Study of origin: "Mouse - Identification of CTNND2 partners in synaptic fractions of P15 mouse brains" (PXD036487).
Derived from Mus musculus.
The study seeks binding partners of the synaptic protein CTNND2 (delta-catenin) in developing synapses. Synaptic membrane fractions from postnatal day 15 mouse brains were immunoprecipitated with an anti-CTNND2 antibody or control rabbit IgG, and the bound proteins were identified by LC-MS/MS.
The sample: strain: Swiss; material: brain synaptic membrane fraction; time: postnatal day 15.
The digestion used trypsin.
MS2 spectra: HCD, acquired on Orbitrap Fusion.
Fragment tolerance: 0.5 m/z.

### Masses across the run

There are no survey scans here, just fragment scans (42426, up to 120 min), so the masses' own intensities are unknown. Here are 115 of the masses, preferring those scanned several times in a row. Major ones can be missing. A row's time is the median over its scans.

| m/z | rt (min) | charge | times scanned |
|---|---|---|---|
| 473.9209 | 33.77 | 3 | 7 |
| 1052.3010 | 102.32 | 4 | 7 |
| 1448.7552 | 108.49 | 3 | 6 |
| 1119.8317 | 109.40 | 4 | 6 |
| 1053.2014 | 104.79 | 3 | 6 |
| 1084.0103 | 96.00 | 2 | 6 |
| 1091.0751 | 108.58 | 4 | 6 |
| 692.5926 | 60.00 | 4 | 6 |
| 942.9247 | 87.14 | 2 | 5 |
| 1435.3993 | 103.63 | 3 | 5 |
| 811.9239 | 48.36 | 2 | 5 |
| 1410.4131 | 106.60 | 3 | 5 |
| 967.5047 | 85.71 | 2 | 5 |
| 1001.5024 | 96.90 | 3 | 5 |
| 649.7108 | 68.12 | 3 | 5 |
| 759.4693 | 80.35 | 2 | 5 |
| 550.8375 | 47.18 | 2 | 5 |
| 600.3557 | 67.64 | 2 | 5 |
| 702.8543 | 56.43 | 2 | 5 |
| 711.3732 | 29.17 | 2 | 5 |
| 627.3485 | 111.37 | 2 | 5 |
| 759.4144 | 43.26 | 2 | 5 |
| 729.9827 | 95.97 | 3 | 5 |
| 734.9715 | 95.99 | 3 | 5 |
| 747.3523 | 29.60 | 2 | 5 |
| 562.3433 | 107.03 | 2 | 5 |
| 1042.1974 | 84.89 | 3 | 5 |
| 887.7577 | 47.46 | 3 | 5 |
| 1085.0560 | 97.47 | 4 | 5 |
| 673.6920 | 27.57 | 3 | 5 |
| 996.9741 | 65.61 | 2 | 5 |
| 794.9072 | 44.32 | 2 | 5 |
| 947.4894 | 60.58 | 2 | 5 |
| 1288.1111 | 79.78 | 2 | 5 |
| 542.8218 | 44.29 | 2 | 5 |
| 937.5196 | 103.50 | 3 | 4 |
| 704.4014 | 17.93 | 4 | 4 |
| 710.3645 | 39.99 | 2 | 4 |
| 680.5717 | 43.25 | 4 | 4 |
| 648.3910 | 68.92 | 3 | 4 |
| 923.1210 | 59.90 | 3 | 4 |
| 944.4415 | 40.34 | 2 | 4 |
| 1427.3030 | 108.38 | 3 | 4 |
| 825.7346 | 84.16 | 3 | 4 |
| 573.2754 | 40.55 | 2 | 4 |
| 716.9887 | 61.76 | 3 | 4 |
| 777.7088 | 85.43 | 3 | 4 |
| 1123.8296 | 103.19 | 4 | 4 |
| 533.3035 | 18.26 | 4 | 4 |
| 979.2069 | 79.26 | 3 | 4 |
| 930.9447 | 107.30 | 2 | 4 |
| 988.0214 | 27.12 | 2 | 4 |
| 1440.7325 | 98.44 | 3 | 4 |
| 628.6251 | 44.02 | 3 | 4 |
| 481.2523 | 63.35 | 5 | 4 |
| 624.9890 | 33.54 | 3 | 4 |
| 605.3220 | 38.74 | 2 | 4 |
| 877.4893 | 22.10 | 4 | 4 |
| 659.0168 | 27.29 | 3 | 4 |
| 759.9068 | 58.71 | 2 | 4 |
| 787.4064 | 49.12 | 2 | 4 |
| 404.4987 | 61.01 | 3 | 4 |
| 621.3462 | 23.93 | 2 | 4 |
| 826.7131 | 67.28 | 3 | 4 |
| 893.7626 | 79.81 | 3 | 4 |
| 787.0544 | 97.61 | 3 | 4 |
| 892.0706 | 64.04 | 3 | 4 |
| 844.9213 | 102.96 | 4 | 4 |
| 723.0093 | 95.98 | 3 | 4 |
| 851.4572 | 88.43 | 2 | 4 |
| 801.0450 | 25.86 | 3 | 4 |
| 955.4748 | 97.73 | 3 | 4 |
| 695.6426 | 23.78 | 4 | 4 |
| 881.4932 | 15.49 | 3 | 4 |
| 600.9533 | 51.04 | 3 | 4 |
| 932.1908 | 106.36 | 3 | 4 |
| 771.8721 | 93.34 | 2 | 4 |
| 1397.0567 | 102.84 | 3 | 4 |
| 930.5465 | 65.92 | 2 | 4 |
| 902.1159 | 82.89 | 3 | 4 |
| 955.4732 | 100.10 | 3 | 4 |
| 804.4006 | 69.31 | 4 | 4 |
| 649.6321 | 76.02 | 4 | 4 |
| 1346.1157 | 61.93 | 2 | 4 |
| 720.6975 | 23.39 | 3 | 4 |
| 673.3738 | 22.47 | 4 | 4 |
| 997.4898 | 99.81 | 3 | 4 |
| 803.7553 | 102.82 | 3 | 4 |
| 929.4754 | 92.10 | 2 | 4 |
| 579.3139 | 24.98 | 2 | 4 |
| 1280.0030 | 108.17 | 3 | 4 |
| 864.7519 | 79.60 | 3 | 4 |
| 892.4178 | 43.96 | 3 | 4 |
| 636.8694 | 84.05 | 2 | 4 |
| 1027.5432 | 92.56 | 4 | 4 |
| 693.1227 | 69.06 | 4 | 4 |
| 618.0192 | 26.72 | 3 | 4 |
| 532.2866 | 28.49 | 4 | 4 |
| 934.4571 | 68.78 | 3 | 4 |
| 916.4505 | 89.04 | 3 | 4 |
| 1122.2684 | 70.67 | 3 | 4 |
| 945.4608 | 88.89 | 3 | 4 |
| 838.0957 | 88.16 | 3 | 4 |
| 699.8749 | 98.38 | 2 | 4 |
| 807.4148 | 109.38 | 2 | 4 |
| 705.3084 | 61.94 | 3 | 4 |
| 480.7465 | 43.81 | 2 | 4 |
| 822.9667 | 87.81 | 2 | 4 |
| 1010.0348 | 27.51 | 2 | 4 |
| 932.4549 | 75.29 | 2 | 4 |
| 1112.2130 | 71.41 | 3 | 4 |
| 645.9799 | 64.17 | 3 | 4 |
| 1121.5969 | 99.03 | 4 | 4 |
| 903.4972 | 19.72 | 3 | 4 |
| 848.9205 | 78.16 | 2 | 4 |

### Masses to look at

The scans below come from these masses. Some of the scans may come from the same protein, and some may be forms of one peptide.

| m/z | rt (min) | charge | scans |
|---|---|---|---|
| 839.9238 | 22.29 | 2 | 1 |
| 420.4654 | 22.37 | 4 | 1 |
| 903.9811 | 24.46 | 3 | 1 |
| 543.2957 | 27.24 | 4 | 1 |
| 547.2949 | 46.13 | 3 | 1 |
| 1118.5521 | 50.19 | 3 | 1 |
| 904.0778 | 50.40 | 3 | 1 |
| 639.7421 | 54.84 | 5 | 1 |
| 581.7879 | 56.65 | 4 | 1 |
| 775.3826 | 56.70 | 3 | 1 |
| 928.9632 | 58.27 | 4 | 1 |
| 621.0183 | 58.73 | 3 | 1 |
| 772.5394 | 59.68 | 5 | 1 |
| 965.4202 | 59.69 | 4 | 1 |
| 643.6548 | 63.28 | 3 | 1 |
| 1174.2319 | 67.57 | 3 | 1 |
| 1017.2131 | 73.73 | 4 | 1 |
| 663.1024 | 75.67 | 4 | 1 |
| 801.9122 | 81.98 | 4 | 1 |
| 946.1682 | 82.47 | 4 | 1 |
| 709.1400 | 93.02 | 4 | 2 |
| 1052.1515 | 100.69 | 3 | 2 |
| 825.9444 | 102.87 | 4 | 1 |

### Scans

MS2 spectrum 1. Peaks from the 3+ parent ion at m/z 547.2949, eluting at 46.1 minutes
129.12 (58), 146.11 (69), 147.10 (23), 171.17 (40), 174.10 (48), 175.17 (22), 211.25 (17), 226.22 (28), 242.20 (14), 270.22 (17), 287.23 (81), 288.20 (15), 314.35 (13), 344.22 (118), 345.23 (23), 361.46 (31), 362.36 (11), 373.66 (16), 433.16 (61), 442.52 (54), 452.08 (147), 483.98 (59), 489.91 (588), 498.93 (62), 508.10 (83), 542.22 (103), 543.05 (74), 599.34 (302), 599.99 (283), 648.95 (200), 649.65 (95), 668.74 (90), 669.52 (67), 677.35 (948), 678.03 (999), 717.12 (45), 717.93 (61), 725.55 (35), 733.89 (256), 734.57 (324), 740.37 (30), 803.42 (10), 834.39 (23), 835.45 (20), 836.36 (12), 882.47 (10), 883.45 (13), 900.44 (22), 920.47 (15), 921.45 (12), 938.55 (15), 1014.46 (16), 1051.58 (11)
Best hit: (+42.01)-MIGVNSIHSSAGRLR
Certainty: 99%
Matched peaks: 648.95 y12^2; 344.22 b3; 542.22 y10^2; 287.23 b2; 146.11 a1; 498.93 y9^2; 442.52 y8^2; 174.10 b1; 740.37 b7-NH3

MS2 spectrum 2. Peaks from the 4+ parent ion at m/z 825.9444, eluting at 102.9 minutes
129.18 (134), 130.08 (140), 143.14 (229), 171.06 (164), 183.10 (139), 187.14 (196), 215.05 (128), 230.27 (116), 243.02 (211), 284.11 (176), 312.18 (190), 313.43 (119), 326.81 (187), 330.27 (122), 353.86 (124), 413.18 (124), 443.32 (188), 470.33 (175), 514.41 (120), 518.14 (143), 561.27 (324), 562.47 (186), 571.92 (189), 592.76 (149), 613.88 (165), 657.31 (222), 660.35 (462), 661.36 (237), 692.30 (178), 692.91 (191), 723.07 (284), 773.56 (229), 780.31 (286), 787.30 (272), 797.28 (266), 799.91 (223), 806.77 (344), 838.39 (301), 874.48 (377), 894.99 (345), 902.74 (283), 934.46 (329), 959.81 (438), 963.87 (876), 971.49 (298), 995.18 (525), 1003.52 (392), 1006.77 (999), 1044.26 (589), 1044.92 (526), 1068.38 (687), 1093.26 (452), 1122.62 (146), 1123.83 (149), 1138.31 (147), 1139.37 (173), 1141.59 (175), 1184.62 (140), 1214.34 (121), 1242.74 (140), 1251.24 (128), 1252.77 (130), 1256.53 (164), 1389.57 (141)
Best hit: VALEESRAQAEQALSEKESQIETLVTSLLK
Certainty: 99%
Matched peaks: 1006.77 y27^3; 963.87 y26^3; 1044.26 y28^3; 995.18 y18^2; 660.35 y6; 1093.26 b20^2; 959.81 y17^2; 1003.52 y9; 874.48 y8; 561.27 y5; 838.39 b8-H2O; 661.36 y6+i; 143.14 a2; 773.56 y7; 187.14 y3^2; 692.30 b13^2; 284.11 b3; 171.06 b2; 1123.83 y20^2; 592.76 b11^2; 1184.62 b11; 413.18 b4; 1214.34 b22^2 or y22-H2O^2

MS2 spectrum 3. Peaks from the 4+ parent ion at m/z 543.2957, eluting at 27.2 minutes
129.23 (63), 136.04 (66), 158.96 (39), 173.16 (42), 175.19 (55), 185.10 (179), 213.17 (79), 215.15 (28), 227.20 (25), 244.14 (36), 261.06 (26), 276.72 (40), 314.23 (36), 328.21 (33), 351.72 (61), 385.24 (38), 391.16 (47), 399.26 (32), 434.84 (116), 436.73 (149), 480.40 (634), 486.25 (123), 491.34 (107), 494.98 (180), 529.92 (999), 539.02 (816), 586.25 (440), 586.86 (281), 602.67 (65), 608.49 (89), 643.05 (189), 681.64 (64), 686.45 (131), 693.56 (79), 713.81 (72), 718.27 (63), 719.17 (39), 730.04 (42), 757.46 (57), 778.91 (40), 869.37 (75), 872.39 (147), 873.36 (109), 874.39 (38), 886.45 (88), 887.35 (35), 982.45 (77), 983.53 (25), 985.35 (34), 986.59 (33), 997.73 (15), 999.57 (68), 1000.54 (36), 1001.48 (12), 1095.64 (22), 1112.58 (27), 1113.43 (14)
Best hit: QDGRGTPSSLLVSAVPHHRR
Certainty: 99%
Matched peaks: 529.92 y9^2; 539.02 p-H2O^4; 480.40 y8^2; 586.25 y10^2; 643.05 y11^2; 436.73 y7^2; 872.39 y7; 686.45 y12^2; 486.25 a5; 434.84 b9-H2O^2; 491.34 b10-H2O^2; 886.45 b9; 869.37 b9-NH3; 999.57 b10; 351.72 y5^2; 175.19 y1; 730.04 y13^2; 1000.54 b10+i; 314.23 y2-NH3; 244.14 b2; 887.35 b9+i; 1112.58 b11; 1113.43 b11+i

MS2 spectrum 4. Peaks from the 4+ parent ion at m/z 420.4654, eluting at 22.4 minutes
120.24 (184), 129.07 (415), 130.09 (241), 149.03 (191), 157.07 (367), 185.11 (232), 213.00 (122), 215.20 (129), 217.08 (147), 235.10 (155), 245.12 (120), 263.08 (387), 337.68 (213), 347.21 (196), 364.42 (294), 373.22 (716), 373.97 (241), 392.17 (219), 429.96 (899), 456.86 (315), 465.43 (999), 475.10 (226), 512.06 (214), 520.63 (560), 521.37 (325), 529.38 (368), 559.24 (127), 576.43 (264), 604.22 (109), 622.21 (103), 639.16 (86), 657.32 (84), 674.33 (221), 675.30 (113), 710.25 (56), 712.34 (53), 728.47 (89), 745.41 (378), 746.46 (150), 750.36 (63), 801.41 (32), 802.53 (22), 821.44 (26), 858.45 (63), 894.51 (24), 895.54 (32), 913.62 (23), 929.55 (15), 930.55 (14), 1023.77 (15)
Best hit: FDETEQALANERKK
Certainty: 99%
Matched peaks: 465.43 y8^2; 429.96 y7^2; 373.22 y6^2; 129.07 y1-H2O; 263.08 b2; 745.41 y6; 529.38 y9^2; 475.10 b4-H2O; 674.33 y5; 392.17 b3; 337.68 y5^2; 235.10 a2; 746.46 y6+i; 245.12 b2-H2O; 675.30 y5+i; 604.22 b5-H2O; 622.21 b5; 728.47 y6-NH3; 657.32 y5-NH3; 858.45 y7; 750.36 b6; 821.44 b7; 929.55 y8

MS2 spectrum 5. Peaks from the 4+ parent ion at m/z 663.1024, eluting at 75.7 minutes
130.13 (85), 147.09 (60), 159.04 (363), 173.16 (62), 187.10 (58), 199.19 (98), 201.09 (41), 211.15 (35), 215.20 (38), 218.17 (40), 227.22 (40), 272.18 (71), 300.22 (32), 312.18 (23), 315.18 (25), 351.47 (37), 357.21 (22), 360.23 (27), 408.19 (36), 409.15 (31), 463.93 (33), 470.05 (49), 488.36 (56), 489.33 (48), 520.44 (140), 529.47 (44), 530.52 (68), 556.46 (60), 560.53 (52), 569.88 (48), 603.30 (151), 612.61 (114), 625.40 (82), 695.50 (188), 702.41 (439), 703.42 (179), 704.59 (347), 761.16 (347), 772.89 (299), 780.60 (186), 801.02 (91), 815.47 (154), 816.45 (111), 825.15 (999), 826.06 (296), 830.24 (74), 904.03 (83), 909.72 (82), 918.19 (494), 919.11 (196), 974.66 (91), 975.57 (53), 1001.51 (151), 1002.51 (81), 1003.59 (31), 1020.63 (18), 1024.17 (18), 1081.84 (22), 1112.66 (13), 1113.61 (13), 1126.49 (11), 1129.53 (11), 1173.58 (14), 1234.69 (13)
Best hit: THRPFPRLDEGTIQWIVDQAAAK
Certainty: 99%
Matched peaks: 825.15 b14^2; 918.19 b15^2; 702.41 y7; 159.04 Imm-W; 704.59 b12^2; 761.16 b13^2; 695.50 b12-H2O^2; 703.42 y7+i; 815.47 y8; 1001.51 y9; 603.30 y6; 612.61 b15^3; 974.66 b16^2; 130.13 y1-NH3; 625.40 b10^2; 1002.51 y9+i; 272.18 y3-NH3; 147.09 y1; 488.36 y5; 201.09 y2-NH3; 218.17 y2; 408.19 y8^2; 211.15 a2; 360.23 y4; 1081.84 b18^2; 1129.53 y10

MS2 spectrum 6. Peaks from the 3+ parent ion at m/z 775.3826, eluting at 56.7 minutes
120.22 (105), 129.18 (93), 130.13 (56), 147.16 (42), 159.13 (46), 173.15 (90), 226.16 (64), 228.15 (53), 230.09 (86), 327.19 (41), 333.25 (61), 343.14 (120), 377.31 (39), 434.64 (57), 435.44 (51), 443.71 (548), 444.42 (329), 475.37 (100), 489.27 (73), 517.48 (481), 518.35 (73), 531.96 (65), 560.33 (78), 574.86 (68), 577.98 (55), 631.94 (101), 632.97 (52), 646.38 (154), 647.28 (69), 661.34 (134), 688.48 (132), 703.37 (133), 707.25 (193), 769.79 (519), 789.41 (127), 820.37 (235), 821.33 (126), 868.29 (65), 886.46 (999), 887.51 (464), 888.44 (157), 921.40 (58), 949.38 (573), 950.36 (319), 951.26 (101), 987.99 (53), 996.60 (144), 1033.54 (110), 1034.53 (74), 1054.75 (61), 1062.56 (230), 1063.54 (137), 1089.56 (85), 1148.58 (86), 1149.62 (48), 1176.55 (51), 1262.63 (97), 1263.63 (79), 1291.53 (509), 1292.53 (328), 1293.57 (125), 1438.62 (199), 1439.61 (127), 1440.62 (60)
Best hit: RYEEELEINDFPQTARWK
Certainty: 99%
Matched peaks: 886.46 y7; 949.38 b7; 443.71 y7^2; 1291.53 b10; 517.48 y8^2; 887.51 y7+i; 1292.53 b10+i; 950.36 b7+i; 820.37 b6; 1062.56 b8; 1438.62 b11; 707.25 b5; 646.38 b10^2; 996.60 b16^2; 1063.54 b8+i; 661.34 y5; 688.48 y11^2; 789.41 y6; 1439.61 b11+i; 821.33 b6+i; 1033.54 y8; 120.22 Imm-F; 631.94 y10^2; 475.37 b7^2; 1262.63 y10; 1148.58 y9; 1089.56 b17^2; 1263.63 y10+i; 560.33 y4; 489.27 y3; 574.86 y9^2; 531.96 b8^2; 333.25 y2; 921.40 a7; 1176.55 b9; 1149.62 y9+i; 159.13 Imm-W; 147.16 y1

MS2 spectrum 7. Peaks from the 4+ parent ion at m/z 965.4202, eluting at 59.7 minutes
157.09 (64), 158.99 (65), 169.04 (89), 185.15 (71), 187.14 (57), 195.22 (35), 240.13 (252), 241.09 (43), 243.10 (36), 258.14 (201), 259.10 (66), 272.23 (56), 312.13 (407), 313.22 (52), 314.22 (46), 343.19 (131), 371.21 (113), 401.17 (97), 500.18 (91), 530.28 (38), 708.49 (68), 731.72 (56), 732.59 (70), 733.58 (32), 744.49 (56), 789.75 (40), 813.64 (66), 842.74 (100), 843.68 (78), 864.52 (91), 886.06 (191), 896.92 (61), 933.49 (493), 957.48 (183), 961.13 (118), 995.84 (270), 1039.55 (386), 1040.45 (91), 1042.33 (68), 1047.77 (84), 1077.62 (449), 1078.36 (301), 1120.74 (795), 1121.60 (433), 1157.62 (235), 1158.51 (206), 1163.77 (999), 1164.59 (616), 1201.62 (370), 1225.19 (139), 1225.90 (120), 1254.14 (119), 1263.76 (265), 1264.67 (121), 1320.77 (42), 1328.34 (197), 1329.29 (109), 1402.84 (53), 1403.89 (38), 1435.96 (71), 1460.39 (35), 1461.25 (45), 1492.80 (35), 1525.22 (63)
Best hit: VSALEEDMDDVESSEEEEEEDEKLERVPSPDHR
Certainty: 99%
Matched peaks: 1163.77 y29^3; 1120.74 y28^3; 312.13 y2; 1039.55 y26^3; 1201.62 y30^3; 995.84 y25^3; 1263.76 y21^2 or b22^2; 240.13 b3-H2O; 1157.62 y29-H2O^3; 258.14 b3; 1328.34 y22^2; 886.06 y22^3; 957.48 y24^3; 1225.19 y31^3; 343.19 a4; 1254.14 y32^3; 961.13 p-H2O^4; 371.21 b4; 842.74 y21^3; 500.18 b5; 169.04 b2-H2O; 1047.77 y17^2; 708.49 y6; 158.99 a2; 187.14 b2; 744.49 b7; 1492.80 y25^2

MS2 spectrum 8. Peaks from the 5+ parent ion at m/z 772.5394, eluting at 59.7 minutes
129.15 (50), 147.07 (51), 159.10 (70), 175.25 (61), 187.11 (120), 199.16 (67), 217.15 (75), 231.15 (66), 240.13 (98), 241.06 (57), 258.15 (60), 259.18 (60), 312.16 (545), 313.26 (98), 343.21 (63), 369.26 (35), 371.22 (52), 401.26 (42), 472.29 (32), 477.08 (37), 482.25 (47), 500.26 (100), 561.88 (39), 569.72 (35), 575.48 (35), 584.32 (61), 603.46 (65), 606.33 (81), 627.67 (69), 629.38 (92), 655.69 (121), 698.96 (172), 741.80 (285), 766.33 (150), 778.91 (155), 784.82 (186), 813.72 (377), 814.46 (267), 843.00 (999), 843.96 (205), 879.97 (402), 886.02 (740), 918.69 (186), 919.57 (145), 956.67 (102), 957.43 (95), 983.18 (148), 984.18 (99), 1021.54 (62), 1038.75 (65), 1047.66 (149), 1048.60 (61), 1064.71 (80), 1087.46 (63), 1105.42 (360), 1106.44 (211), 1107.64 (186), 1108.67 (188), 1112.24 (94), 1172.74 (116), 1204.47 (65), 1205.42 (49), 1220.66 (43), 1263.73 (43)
Same neutral mass as scan 7, at another charge and at about the same time. The peaks in common include scan 7's b2, b3, b4, b5, y2, y17^2, y21^3 and y22^3.
Best hit: VSALEEDMDDVESSEEEEEEDEKLERVPSPDHR
Certainty: 99%
Matched peaks: 843.00 y21^3; 886.02 y22^3; 312.16 y2; 879.97 y22-H2O^3; 813.72 y20^3; 1105.42 b10; 741.80 y18^3; 1106.44 b10+i; 918.69 y15^2; 784.82 y19^3; 698.96 y17^3; 1047.66 y17^2; 983.18 y16^2; 655.69 y16^3; 187.11 b2; 500.26 b5; 240.13 b3-H2O; 1112.24 y18^2; 629.38 b6; 159.10 a2; 603.46 y10^2; 1204.47 b11; 1087.46 b10-H2O; 343.21 a4; 175.25 y1; 258.15 b3; 371.22 b4; 1205.42 b11+i; 472.29 a5

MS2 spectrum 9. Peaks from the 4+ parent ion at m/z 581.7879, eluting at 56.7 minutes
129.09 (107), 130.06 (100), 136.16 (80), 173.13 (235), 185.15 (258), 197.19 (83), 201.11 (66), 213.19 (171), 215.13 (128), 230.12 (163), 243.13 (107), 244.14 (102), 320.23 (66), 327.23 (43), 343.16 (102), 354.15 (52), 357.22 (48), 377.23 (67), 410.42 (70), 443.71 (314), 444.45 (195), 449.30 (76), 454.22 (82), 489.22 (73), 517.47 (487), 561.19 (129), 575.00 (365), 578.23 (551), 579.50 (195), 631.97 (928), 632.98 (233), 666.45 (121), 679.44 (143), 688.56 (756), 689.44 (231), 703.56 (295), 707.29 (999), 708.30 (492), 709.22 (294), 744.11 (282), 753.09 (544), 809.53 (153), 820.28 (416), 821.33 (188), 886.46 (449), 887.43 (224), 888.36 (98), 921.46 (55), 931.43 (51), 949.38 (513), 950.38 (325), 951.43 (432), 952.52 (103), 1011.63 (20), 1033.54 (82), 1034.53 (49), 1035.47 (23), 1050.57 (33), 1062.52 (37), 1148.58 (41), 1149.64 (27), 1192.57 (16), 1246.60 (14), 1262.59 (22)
The same neutral mass as scan 6, in a different charge state and at about the same time. Recurring here: scan 6's y7^2, y8, y8^2, y9, y9^2, y10, y10^2 and y11^2.
Best hit: RYEEELEINDFPQTARWK
Certainty: 99%
Matched peaks: 707.29 b5; 631.97 y10^2; 688.56 y11^2; 578.23 b4; 753.09 y12^2; 949.38 b7; 708.30 b5+i; 517.47 y8^2; 886.46 y7; 820.28 b6; 575.00 y9^2; 950.38 b7+i; 443.71 y7^2; 887.43 y7+i; 821.33 b6+i; 809.53 y13^2; 679.44 y11-H2O^2; 561.19 b4-NH3; 129.09 a1 or y1-H2O; 1033.54 y8; 136.16 Imm-Y; 449.30 b3; 489.22 y3; 320.23 b2; 921.46 a7; 354.15 b5^2; 931.43 b7-H2O; 1148.58 y9; 1062.52 b8; 1149.64 y9+i; 1262.59 y10

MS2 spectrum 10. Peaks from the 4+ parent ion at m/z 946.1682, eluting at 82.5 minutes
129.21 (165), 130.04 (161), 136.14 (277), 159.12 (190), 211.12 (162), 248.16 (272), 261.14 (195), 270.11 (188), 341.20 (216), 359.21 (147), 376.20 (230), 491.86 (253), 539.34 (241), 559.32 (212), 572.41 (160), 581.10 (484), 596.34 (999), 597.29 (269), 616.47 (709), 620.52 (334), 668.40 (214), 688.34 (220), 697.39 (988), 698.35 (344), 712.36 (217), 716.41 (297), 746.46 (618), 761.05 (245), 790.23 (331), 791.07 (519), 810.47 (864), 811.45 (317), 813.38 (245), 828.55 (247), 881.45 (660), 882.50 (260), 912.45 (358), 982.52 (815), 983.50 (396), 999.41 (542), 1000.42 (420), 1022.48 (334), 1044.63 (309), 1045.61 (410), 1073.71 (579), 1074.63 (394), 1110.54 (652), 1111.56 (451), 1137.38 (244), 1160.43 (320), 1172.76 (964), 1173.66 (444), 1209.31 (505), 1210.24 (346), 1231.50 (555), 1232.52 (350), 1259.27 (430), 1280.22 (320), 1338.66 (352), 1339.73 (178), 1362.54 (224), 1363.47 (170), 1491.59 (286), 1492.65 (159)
Best hit: KGELMENDQDAMEYSSEEEEVDLQTALTGYQTK
Certainty: 99%
Matched peaks: 596.34 y5; 697.39 y6; 1172.76 b20^2; 810.47 y7; 982.52 y9; 616.47 b11^2; 881.45 y8; 1110.54 y10; 746.46 b13^2; 1231.50 b11; 581.10 b10^2; 1111.56 y10+i; 1045.61 b9; 983.50 y9+i; 1338.66 y12; 1232.52 b11+i; 698.35 y6+i; 1280.22 b22^2; 1160.43 b10; 811.45 y7+i; 1491.59 b13; 136.14 Imm-Y; 248.16 y2; 597.29 y5+i; 882.50 y8+i; 491.86 y9^2; 539.34 y4; 376.20 y3; 1362.54 b12; 688.34 b6; 559.32 b5; 270.11 y4^2; 1339.73 y12+i; 1363.47 b12+i; 1492.65 b13+i; 359.21 y3-NH3

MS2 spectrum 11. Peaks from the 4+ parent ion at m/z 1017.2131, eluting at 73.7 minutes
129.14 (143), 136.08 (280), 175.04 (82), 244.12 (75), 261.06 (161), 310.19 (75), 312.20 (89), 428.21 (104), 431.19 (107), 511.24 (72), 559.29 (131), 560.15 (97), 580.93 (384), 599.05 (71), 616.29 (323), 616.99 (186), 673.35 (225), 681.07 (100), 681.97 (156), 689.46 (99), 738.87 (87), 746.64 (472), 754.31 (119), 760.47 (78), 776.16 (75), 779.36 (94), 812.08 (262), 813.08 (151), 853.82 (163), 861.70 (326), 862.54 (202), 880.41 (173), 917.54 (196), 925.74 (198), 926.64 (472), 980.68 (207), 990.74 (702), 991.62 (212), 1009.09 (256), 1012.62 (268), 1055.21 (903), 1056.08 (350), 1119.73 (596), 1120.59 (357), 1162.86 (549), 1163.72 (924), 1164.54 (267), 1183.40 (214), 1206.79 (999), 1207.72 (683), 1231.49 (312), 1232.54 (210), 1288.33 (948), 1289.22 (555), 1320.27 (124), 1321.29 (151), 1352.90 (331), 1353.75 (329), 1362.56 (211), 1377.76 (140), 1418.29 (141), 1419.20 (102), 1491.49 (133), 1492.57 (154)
Relative to scan 10, this peptide measures about 284.18 Da heavier. Shared peaks include scan 10's b5, b10^2, b11, b11^2, b12 and b13. Shifted by that mass: that scan's y5 to 880.41 (y7 here).
Best hit: KGELMENDQDAMEYSSEEEEVDLQTALTGYQTKQR
Certainty: 99%
Matched peaks: 1206.79 y21^2; 1288.33 y22^2; 1055.21 y18^2; 990.74 y17^2; 1119.73 y19^2; 1162.86 y20^2; 746.64 b13^2 or y19^3; 580.93 b10^2; 1352.90 y23^2; 861.70 y15^2; 616.29 b11^2; 1231.49 b11; 136.08 Imm-Y; 812.08 y14^2; 1362.56 b12; 1232.54 b11+i; 917.54 b8; 880.41 y7; 681.97 b12^2; 1492.57 b13+i; 1418.29 y24^2; 1377.76 y12-NH3; 1491.49 b13; 559.29 b5; 431.19 y3; 428.21 b4; 175.04 y1; 776.16 y20^3

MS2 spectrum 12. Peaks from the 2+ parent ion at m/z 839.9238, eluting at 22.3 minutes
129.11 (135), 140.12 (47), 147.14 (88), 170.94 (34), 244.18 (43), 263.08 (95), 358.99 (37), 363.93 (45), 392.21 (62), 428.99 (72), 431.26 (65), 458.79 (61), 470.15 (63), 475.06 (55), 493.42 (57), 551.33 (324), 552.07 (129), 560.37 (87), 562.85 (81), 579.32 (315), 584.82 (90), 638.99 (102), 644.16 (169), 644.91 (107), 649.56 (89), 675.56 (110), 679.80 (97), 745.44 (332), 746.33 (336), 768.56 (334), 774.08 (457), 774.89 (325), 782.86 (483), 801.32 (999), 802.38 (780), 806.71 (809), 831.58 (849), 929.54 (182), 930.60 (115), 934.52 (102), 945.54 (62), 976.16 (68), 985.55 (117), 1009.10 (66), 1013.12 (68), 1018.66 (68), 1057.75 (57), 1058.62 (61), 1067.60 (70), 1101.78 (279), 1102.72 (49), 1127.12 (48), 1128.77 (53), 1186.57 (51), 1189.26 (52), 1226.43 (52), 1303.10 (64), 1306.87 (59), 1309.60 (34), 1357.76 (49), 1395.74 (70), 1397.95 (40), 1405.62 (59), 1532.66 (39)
The same neutral mass as scan 4, at another charge and at about the same time. The peaks in common include that scan's b2, b3, y6 and y8.
Best hit: FDETEQALANERKK
Certainty: 99%
Matched peaks: 745.44 y6; 929.54 y8; 644.16 y11^2; 129.11 y1-H2O; 930.60 y8+i; 934.52 b8; 263.08 b2; 584.82 y10-H2O^2; 147.14 y1; 560.37 y4; 431.26 y3; 392.21 b3; 493.42 b4; 1057.75 y9; 475.06 b4-H2O; 1186.57 y10; 1532.66 b13

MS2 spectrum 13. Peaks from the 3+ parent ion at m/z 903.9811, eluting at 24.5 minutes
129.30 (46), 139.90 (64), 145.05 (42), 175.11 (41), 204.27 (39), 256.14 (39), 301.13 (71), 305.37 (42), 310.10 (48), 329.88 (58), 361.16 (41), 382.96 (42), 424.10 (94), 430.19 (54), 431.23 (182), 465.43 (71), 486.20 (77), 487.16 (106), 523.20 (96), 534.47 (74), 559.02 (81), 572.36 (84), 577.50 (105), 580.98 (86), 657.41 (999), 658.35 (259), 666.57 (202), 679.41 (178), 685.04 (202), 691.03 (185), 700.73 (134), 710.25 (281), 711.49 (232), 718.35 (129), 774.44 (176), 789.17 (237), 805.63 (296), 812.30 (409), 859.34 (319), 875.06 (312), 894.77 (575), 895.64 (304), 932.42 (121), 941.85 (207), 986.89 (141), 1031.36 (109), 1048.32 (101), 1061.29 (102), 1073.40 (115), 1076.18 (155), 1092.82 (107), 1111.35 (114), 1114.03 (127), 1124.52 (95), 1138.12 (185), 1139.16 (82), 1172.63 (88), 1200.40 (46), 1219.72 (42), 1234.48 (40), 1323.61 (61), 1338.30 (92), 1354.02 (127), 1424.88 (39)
Best hit: unidentified

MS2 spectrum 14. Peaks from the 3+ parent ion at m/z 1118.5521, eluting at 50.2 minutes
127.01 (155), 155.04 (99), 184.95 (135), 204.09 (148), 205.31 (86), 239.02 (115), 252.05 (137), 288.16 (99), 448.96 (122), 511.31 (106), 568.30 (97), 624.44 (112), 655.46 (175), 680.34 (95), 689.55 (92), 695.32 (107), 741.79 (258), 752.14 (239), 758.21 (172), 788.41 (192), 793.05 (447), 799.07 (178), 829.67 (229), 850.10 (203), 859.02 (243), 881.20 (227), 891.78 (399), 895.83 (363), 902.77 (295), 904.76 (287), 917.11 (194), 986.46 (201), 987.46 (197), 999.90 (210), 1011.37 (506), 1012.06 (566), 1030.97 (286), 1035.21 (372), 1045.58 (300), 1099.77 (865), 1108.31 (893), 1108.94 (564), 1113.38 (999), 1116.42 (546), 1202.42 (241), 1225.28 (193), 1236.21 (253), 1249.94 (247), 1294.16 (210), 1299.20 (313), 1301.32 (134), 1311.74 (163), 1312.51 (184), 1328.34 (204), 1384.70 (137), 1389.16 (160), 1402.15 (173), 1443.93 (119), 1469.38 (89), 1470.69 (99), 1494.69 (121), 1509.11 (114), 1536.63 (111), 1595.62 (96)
Best hit: unidentified

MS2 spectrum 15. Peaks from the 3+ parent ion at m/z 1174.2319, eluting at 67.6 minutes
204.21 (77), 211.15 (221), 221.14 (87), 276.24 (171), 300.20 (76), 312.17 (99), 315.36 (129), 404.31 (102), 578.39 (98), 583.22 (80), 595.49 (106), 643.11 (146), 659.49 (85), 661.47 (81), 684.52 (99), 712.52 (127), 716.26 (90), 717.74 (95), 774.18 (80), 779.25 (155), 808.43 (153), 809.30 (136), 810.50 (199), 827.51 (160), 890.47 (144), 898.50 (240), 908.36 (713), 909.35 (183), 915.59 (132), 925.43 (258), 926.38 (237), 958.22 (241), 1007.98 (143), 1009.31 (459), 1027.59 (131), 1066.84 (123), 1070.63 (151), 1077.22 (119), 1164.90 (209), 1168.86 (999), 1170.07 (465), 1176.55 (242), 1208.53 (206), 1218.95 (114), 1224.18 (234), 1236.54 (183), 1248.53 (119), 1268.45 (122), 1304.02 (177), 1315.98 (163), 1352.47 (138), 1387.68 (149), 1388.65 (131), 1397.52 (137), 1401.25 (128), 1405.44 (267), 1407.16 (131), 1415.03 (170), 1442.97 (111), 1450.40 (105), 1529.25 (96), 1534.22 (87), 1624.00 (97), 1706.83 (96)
Best hit: RDIVLDVSSTSSEDSDEENEELNKLQALQEK
Certainty: 90%
Matched peaks: 908.36 y15^2; 1009.31 y17^2; 1405.44 y25^2; 898.50 b8; 276.24 y2; 779.25 y13^2; 712.52 b6; 1066.84 y18^2; 1268.45 y22^2; 1442.97 y12; 404.31 y3; 1706.83 b16; 716.26 y6

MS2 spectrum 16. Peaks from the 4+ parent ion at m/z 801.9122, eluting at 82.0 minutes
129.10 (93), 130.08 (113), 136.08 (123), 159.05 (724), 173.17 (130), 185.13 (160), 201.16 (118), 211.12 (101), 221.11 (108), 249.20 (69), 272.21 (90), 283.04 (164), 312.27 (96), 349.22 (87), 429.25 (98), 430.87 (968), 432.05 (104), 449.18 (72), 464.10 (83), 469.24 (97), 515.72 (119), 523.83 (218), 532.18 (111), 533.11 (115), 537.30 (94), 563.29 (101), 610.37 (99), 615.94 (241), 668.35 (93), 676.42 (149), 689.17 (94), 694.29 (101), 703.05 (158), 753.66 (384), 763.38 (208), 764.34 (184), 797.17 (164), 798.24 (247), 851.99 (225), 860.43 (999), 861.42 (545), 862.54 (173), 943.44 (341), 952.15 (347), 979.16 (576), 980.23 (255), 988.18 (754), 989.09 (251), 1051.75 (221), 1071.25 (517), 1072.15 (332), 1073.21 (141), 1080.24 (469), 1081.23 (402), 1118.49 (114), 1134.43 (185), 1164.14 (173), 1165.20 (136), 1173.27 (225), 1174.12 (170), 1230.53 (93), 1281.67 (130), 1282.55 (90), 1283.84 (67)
Best hit: SARAFPYGNVAFPHLTSSAPSWPSLVDTTK
Certainty: 90%
Matched peaks: 860.43 y8; 430.87 y8^2; 988.18 b19^2; 979.16 b19-H2O^2; 861.42 y8+i; 1071.25 b21-H2O^2 or y20^2; 1080.24 b21^2; 952.15 b18^2; 943.44 b18-H2O^2; 615.94 y11^2; 1173.27 b22^2; 763.38 y7; 1134.43 b11; 1164.14 b22-H2O^2; 676.42 y6; 1281.67 b12; 136.08 Imm-Y; 533.11 b5; 130.08 y1-NH3; 532.18 b10^2; 563.29 y5; 1230.53 y11; 129.10 y1-H2O; 1282.55 b12+i; 349.22 y3; 464.10 y4; 1283.84 y12-H2O

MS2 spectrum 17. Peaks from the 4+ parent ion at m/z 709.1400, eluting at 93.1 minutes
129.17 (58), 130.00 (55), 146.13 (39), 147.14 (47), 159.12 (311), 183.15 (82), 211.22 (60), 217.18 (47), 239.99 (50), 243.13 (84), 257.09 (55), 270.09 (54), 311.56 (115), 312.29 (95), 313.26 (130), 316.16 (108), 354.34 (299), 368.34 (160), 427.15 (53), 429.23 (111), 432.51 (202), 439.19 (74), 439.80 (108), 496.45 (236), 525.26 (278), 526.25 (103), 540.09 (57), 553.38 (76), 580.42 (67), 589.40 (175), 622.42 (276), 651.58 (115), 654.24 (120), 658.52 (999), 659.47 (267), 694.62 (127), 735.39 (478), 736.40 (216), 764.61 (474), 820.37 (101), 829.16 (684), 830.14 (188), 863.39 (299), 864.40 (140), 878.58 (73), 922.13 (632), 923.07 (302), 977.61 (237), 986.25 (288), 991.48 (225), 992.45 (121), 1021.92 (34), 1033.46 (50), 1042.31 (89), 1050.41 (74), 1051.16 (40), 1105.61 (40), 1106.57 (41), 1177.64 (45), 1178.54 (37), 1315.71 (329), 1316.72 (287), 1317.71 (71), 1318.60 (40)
Best hit: GVRPDPLQQWELVPIEVFEARQVK
Certainty: 99%
Matched peaks: 658.52 y11^2; 829.16 y14^2; 922.13 y15^2; 735.39 b7; 764.61 y13^2; 1315.71 y11; 159.12 Imm-W; 863.39 b8; 986.25 y16^2; 1316.72 y11+i; 525.26 b5; 622.42 b6; 496.45 b9^2; 991.48 b9; 736.40 b7+i; 432.51 b8^2; 589.40 b10^2; 368.34 b7^2; 864.40 b8+i; 313.26 b3; 992.45 b9+i; 311.56 b6^2; 526.25 b5+i; 553.38 y9^2; 439.19 y7^2; 147.14 y1; 1177.64 b10; 1106.57 y18^2; 1105.61 y9; 1178.54 b10+i

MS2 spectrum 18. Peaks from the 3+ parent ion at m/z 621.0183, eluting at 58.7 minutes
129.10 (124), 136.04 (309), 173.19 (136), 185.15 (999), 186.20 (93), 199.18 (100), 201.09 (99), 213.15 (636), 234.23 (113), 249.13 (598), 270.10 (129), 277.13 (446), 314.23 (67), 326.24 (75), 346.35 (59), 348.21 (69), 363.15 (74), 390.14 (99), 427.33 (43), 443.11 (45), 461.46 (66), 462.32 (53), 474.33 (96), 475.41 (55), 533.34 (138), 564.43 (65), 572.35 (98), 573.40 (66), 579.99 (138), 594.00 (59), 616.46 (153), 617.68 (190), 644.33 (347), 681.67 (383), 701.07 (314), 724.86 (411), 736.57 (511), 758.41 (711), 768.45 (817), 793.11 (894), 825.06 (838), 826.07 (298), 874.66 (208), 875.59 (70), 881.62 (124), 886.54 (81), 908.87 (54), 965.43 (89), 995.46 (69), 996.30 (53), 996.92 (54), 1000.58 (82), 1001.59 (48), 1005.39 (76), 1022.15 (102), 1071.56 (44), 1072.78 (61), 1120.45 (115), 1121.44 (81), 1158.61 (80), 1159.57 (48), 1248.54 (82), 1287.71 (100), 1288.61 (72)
Best hit: IYLAIESANELAVQKAK
Certainty: 99%
Matched peaks: 793.11 y15^2; 758.41 b14^2; 249.13 a2; 736.57 y14^2; 277.13 b2; 644.33 y6 or y12^2; 701.07 y13^2; 136.04 Imm-Y; 874.66 y16^2; 579.99 y11^2; 129.10 y1-H2O; 1287.71 y12; 390.14 b3; 201.09 y2-NH3; 474.33 y4; 1000.58 y9; 886.54 y8; 1158.61 y11; 461.46 b4; 346.35 y3; 1001.59 y9+i; 1159.57 y11+i; 1071.56 y10

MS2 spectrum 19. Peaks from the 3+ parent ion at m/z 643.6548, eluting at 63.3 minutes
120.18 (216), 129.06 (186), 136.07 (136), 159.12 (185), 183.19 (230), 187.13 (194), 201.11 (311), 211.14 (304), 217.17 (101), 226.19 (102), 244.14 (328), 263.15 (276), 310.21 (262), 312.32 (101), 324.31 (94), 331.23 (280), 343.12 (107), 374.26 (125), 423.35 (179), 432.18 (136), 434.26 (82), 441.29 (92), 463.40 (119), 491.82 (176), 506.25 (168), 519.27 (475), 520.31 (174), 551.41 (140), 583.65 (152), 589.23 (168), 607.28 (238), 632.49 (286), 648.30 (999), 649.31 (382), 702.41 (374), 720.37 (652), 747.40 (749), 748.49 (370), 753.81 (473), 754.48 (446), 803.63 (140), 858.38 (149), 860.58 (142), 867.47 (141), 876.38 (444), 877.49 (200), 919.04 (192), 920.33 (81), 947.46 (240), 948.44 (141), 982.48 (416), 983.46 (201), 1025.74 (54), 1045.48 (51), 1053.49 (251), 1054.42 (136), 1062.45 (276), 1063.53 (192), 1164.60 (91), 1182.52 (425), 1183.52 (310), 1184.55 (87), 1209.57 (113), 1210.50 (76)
Best hit: KDVYTIFDAEVESTSPK
Certainty: 99%
Matched peaks: 648.30 y6; 747.40 y7; 720.37 b6; 519.27 y5; 876.38 y8; 1182.52 b10; 982.48 b8; 649.31 y6+i; 702.41 b6-H2O; 748.49 y7+i; 244.14 y2 or b2; 1183.52 b10+i; 632.49 b11-H2O^2; 331.23 y3; 1062.45 y10; 1053.49 b9; 947.46 y9; 607.28 b5; 120.18 Imm-F; 983.46 b8+i; 877.49 y8+i; 1063.53 y10+i; 129.06 y1-H2O; 491.82 b8^2; 520.31 y5+i; 589.23 b5-H2O; 506.25 b4; 858.38 y8-H2O; 948.44 y9+i; 867.47 b7; 136.07 Imm-Y; 432.18 y4; 1054.42 b9+i; 374.26 y7^2; 1209.57 y11; 343.12 b3; 226.19 b2-H2O or y2-H2O; 434.26 b7^2; 1210.50 y11+i; 1045.48 y10-NH3

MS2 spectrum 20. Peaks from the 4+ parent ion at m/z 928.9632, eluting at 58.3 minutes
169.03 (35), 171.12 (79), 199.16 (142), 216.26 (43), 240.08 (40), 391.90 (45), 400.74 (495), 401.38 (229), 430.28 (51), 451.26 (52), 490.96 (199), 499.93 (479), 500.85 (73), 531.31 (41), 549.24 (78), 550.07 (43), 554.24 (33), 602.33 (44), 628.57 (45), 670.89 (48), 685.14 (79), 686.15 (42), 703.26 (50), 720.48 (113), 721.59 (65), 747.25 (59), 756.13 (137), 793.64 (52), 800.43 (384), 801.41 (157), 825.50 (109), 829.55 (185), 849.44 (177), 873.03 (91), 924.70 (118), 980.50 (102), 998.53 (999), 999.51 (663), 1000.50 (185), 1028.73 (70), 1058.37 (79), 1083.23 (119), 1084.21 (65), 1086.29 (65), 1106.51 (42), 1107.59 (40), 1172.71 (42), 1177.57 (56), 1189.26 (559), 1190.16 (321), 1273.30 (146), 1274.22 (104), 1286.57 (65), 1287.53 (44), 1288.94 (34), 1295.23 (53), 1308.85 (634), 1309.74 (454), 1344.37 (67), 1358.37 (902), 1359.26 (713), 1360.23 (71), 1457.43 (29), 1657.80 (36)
Best hit: SQSLQDQPTRNLAAFPASHDPDPAAVPTPTATPSAR
Certainty: 99%
Matched peaks: 998.53 y10; 1358.37 b26^2; 999.51 y10+i; 1308.85 b25^2; 1189.26 b22^2; 400.74 y8^2; 499.93 y10^2; 800.43 y8; 829.55 b15^2; 849.44 b24^3; 801.41 y8+i; 1273.30 b24^2; 199.16 b2-NH3; 756.13 b14^2; 1083.23 b20^2; 924.70 p-H2O^4; 720.48 b13^2; 825.50 b23^3; 873.03 b25^3; 549.24 y11^2; 1028.73 y21^2; 1286.57 y26^2; 451.26 y9^2; 430.28 y4; 703.26 y7; 628.57 b11^2; 602.33 y6; 531.31 y5; 1657.80 b15; 1457.43 b28^2

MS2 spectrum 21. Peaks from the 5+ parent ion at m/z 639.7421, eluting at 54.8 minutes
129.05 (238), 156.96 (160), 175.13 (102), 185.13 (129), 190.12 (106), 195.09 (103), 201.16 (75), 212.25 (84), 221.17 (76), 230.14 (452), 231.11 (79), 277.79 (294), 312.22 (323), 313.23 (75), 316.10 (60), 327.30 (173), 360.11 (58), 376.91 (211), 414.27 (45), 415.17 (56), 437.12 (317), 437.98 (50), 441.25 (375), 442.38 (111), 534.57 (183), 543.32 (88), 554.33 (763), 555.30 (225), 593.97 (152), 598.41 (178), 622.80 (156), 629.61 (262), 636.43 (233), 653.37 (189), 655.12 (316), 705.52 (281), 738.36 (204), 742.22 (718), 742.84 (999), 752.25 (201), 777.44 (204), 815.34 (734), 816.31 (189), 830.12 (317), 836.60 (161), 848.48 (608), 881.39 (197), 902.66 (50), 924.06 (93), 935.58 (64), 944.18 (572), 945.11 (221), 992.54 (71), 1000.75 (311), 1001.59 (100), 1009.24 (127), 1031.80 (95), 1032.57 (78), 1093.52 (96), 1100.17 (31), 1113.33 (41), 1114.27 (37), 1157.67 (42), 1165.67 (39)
Best hit: TQFSDKPVQDRGLVVTDIKAEDVVLEHR
Certainty: 98%
Matched peaks: 554.33 y4; 815.34 b22^3; 848.48 b23^3; 944.18 b17^2; 230.14 b2; 441.25 y3; 312.22 y2; 830.12 y22^3; 655.12 y11^2; 1000.75 b18^2; 277.79 y4^2; 555.30 y4+i; 376.91 y6^2; 881.39 b24^3; 653.37 y5; 534.57 y9^2; 598.41 y10^2; 327.30 y5^2; 442.38 y3+i; 175.13 y1; 221.17 y3^2; 360.11 b3-NH3; 1100.17 b20^2

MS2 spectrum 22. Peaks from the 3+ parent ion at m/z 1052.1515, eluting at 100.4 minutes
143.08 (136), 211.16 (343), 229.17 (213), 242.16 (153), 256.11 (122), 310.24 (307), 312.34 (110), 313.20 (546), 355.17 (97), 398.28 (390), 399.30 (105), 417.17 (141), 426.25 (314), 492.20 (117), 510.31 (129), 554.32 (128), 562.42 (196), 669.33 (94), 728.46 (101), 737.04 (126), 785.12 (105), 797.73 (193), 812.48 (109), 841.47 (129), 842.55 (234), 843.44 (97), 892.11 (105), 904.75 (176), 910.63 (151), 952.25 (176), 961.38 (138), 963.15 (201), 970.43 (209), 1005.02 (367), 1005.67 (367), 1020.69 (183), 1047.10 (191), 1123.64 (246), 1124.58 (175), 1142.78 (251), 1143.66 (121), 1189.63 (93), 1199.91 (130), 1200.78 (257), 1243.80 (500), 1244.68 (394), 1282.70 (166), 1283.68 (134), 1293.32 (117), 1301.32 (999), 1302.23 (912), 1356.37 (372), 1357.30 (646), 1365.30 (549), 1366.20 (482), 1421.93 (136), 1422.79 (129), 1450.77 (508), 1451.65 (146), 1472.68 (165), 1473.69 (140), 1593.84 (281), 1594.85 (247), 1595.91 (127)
Best hit: AALGLQDSDDEDAAVDIDEQIESMFNSKK
Certainty: 99%
Matched peaks: 1301.32 y23^2; 1365.30 y24^2; 313.20 b4; 1243.80 y22^2; 398.28 a5; 1005.02 y27^3; 426.25 b5; 1142.78 y20^2; 842.55 y14^2; 970.43 y8; 963.15 y17^2; 1020.69 y18^2; 910.63 y24^3; 143.08 b2; 1421.93 y25^2; 1199.91 y21^2; 841.47 y7; 554.32 b6; 256.11 b3; 312.34 y5^2; 785.12 y13^2 or b16-H2O^2; 892.11 y15^2; 728.46 y12^2 or a8; 669.33 b7

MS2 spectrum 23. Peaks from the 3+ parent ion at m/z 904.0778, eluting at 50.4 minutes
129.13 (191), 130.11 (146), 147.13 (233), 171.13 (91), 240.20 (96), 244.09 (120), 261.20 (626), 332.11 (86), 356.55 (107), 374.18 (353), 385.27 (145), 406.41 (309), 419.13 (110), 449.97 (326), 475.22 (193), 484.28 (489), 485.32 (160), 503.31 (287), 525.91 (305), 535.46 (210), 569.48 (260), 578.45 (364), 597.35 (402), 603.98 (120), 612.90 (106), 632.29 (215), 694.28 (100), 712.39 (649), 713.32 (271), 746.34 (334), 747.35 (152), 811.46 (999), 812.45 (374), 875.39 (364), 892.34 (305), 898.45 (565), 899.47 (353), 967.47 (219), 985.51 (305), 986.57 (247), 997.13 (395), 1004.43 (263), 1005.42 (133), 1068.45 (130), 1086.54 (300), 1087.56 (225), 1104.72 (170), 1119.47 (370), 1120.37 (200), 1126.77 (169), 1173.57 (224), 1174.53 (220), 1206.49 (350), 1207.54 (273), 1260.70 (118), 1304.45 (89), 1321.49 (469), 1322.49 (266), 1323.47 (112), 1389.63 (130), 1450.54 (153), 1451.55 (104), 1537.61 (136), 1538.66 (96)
Relative to scan 15, this peptide measures about 810.46 Da lighter. Recurring here: that scan's b6 and b8. Shifted by that mass, divided by the ion's charge: that scan's y12 to 632.29 (y5 here), y17^2 to 603.98 (y10^2 here).
Best hit: RDIVLDVSSTSSEDSDEENEELNK
Certainty: 99%
Matched peaks: 811.46 b7; 712.39 b6; 261.20 y2; 898.45 b8; 484.28 b4; 1321.49 y11; 597.35 b5; 812.45 b7+i; 1119.47 y9; 875.39 y7; 374.18 y3; 899.47 b8+i; 1206.49 y10; 746.34 y6; 449.97 b8^2; 406.41 b7^2; 985.51 b9; 1086.54 b10; 503.31 y4; 1207.54 y10+i; 713.32 b6+i; 1322.49 y11+i; 1004.43 y8; 147.13 y1; 1087.56 b10+i; 1173.57 b11; 967.47 b9-H2O; 632.29 y5; 1120.37 y9+i; 129.13 a1; 1104.72 b20^2; 485.32 b4+i; 1450.54 y12; 747.35 y6+i; 385.27 b3; 1537.61 y13; 1005.42 y8+i; 1068.45 b10-H2O; 1389.63 b13; 603.98 y10^2; 244.09 a2 or y2-NH3; 1260.70 b12; 1451.55 y12+i; 694.28 b6-H2O; 1538.66 y13+i; 1304.45 y11-NH3

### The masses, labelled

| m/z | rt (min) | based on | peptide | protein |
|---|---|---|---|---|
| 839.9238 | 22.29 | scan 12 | FDETEQALANERKK | Ddx46 |
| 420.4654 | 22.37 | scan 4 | FDETEQALANERKK | Ddx46 |
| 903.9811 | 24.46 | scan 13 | unlabelled | - |
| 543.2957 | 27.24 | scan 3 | QDGRGTPSSLLVSAVPHHRR | Sbf1 |
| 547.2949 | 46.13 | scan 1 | (+42.01)-MIGVNSIHSSAGRLR | Psd |
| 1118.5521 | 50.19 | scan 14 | unlabelled | - |
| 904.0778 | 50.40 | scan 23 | RDIVLDVSSTSSEDSDEENEELNK | Srek1ip1 |
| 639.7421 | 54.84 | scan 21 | TQFSDKPVQDRGLVVTDIKAEDVVLEHR | Chid1 |
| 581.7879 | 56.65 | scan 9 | RYEEELEINDFPQTARWK | Ddx46 |
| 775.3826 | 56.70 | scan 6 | RYEEELEINDFPQTARWK | Ddx46 |
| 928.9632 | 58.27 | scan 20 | SQSLQDQPTRNLAAFPASHDPDPAAVPTPTATPSAR | Mink1 |
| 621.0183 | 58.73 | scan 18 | IYLAIESANELAVQKAK | Ddx46 |
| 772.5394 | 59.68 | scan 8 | VSALEEDMDDVESSEEEEEEDEKLERVPSPDHR | Prpf38a |
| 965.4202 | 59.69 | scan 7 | VSALEEDMDDVESSEEEEEEDEKLERVPSPDHR | Prpf38a |
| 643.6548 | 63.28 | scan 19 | KDVYTIFDAEVESTSPK | Exoc6b |
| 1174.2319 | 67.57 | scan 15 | RDIVLDVSSTSSEDSDEENEELNKLQALQEK | Srek1ip1 |
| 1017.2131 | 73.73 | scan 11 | KGELMENDQDAMEYSSEEEEVDLQTALTGYQTKQR | Ddx46 |
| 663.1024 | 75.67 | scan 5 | THRPFPRLDEGTIQWIVDQAAAK | Sbf1 |
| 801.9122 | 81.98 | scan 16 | SARAFPYGNVAFPHLTSSAPSWPSLVDTTK | Fip1l1 |
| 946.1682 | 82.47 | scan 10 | KGELMENDQDAMEYSSEEEEVDLQTALTGYQTK | Ddx46 |
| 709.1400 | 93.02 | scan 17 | GVRPDPLQQWELVPIEVFEARQVK | Sbf1 |
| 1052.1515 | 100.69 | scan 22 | AALGLQDSDDEDAAVDIDEQIESMFNSKK | Ddx46 |
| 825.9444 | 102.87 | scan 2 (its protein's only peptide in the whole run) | VALEESRAQAEQALSEKESQIETLVTSLLK | Mia2 (rests on one peptide) |

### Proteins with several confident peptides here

- Scans 3, 5 and 17: 3 peptides of Myotubularin-related protein 5 (Sbf1, Q6ZPE2). These scans cover residues 501-523, 1337-1360 and 1688-1707 of its 1867 residues.
- Scans 4, 6, 9, 10, 11, 12, 18 and 22: 6 peptides of Probable ATP-dependent RNA helicase DDX46 (Ddx46, Q569Z5). These scans cover residues 281-315, 780-793, 797-825, 932-949 and 987-1003 of its 1032 residues.
- Scans 15 and 23: 2 peptides of Protein SREK1IP1 (Srek1ip1, Q4V9W2). These scans cover residues 38-68 of its 153 residues.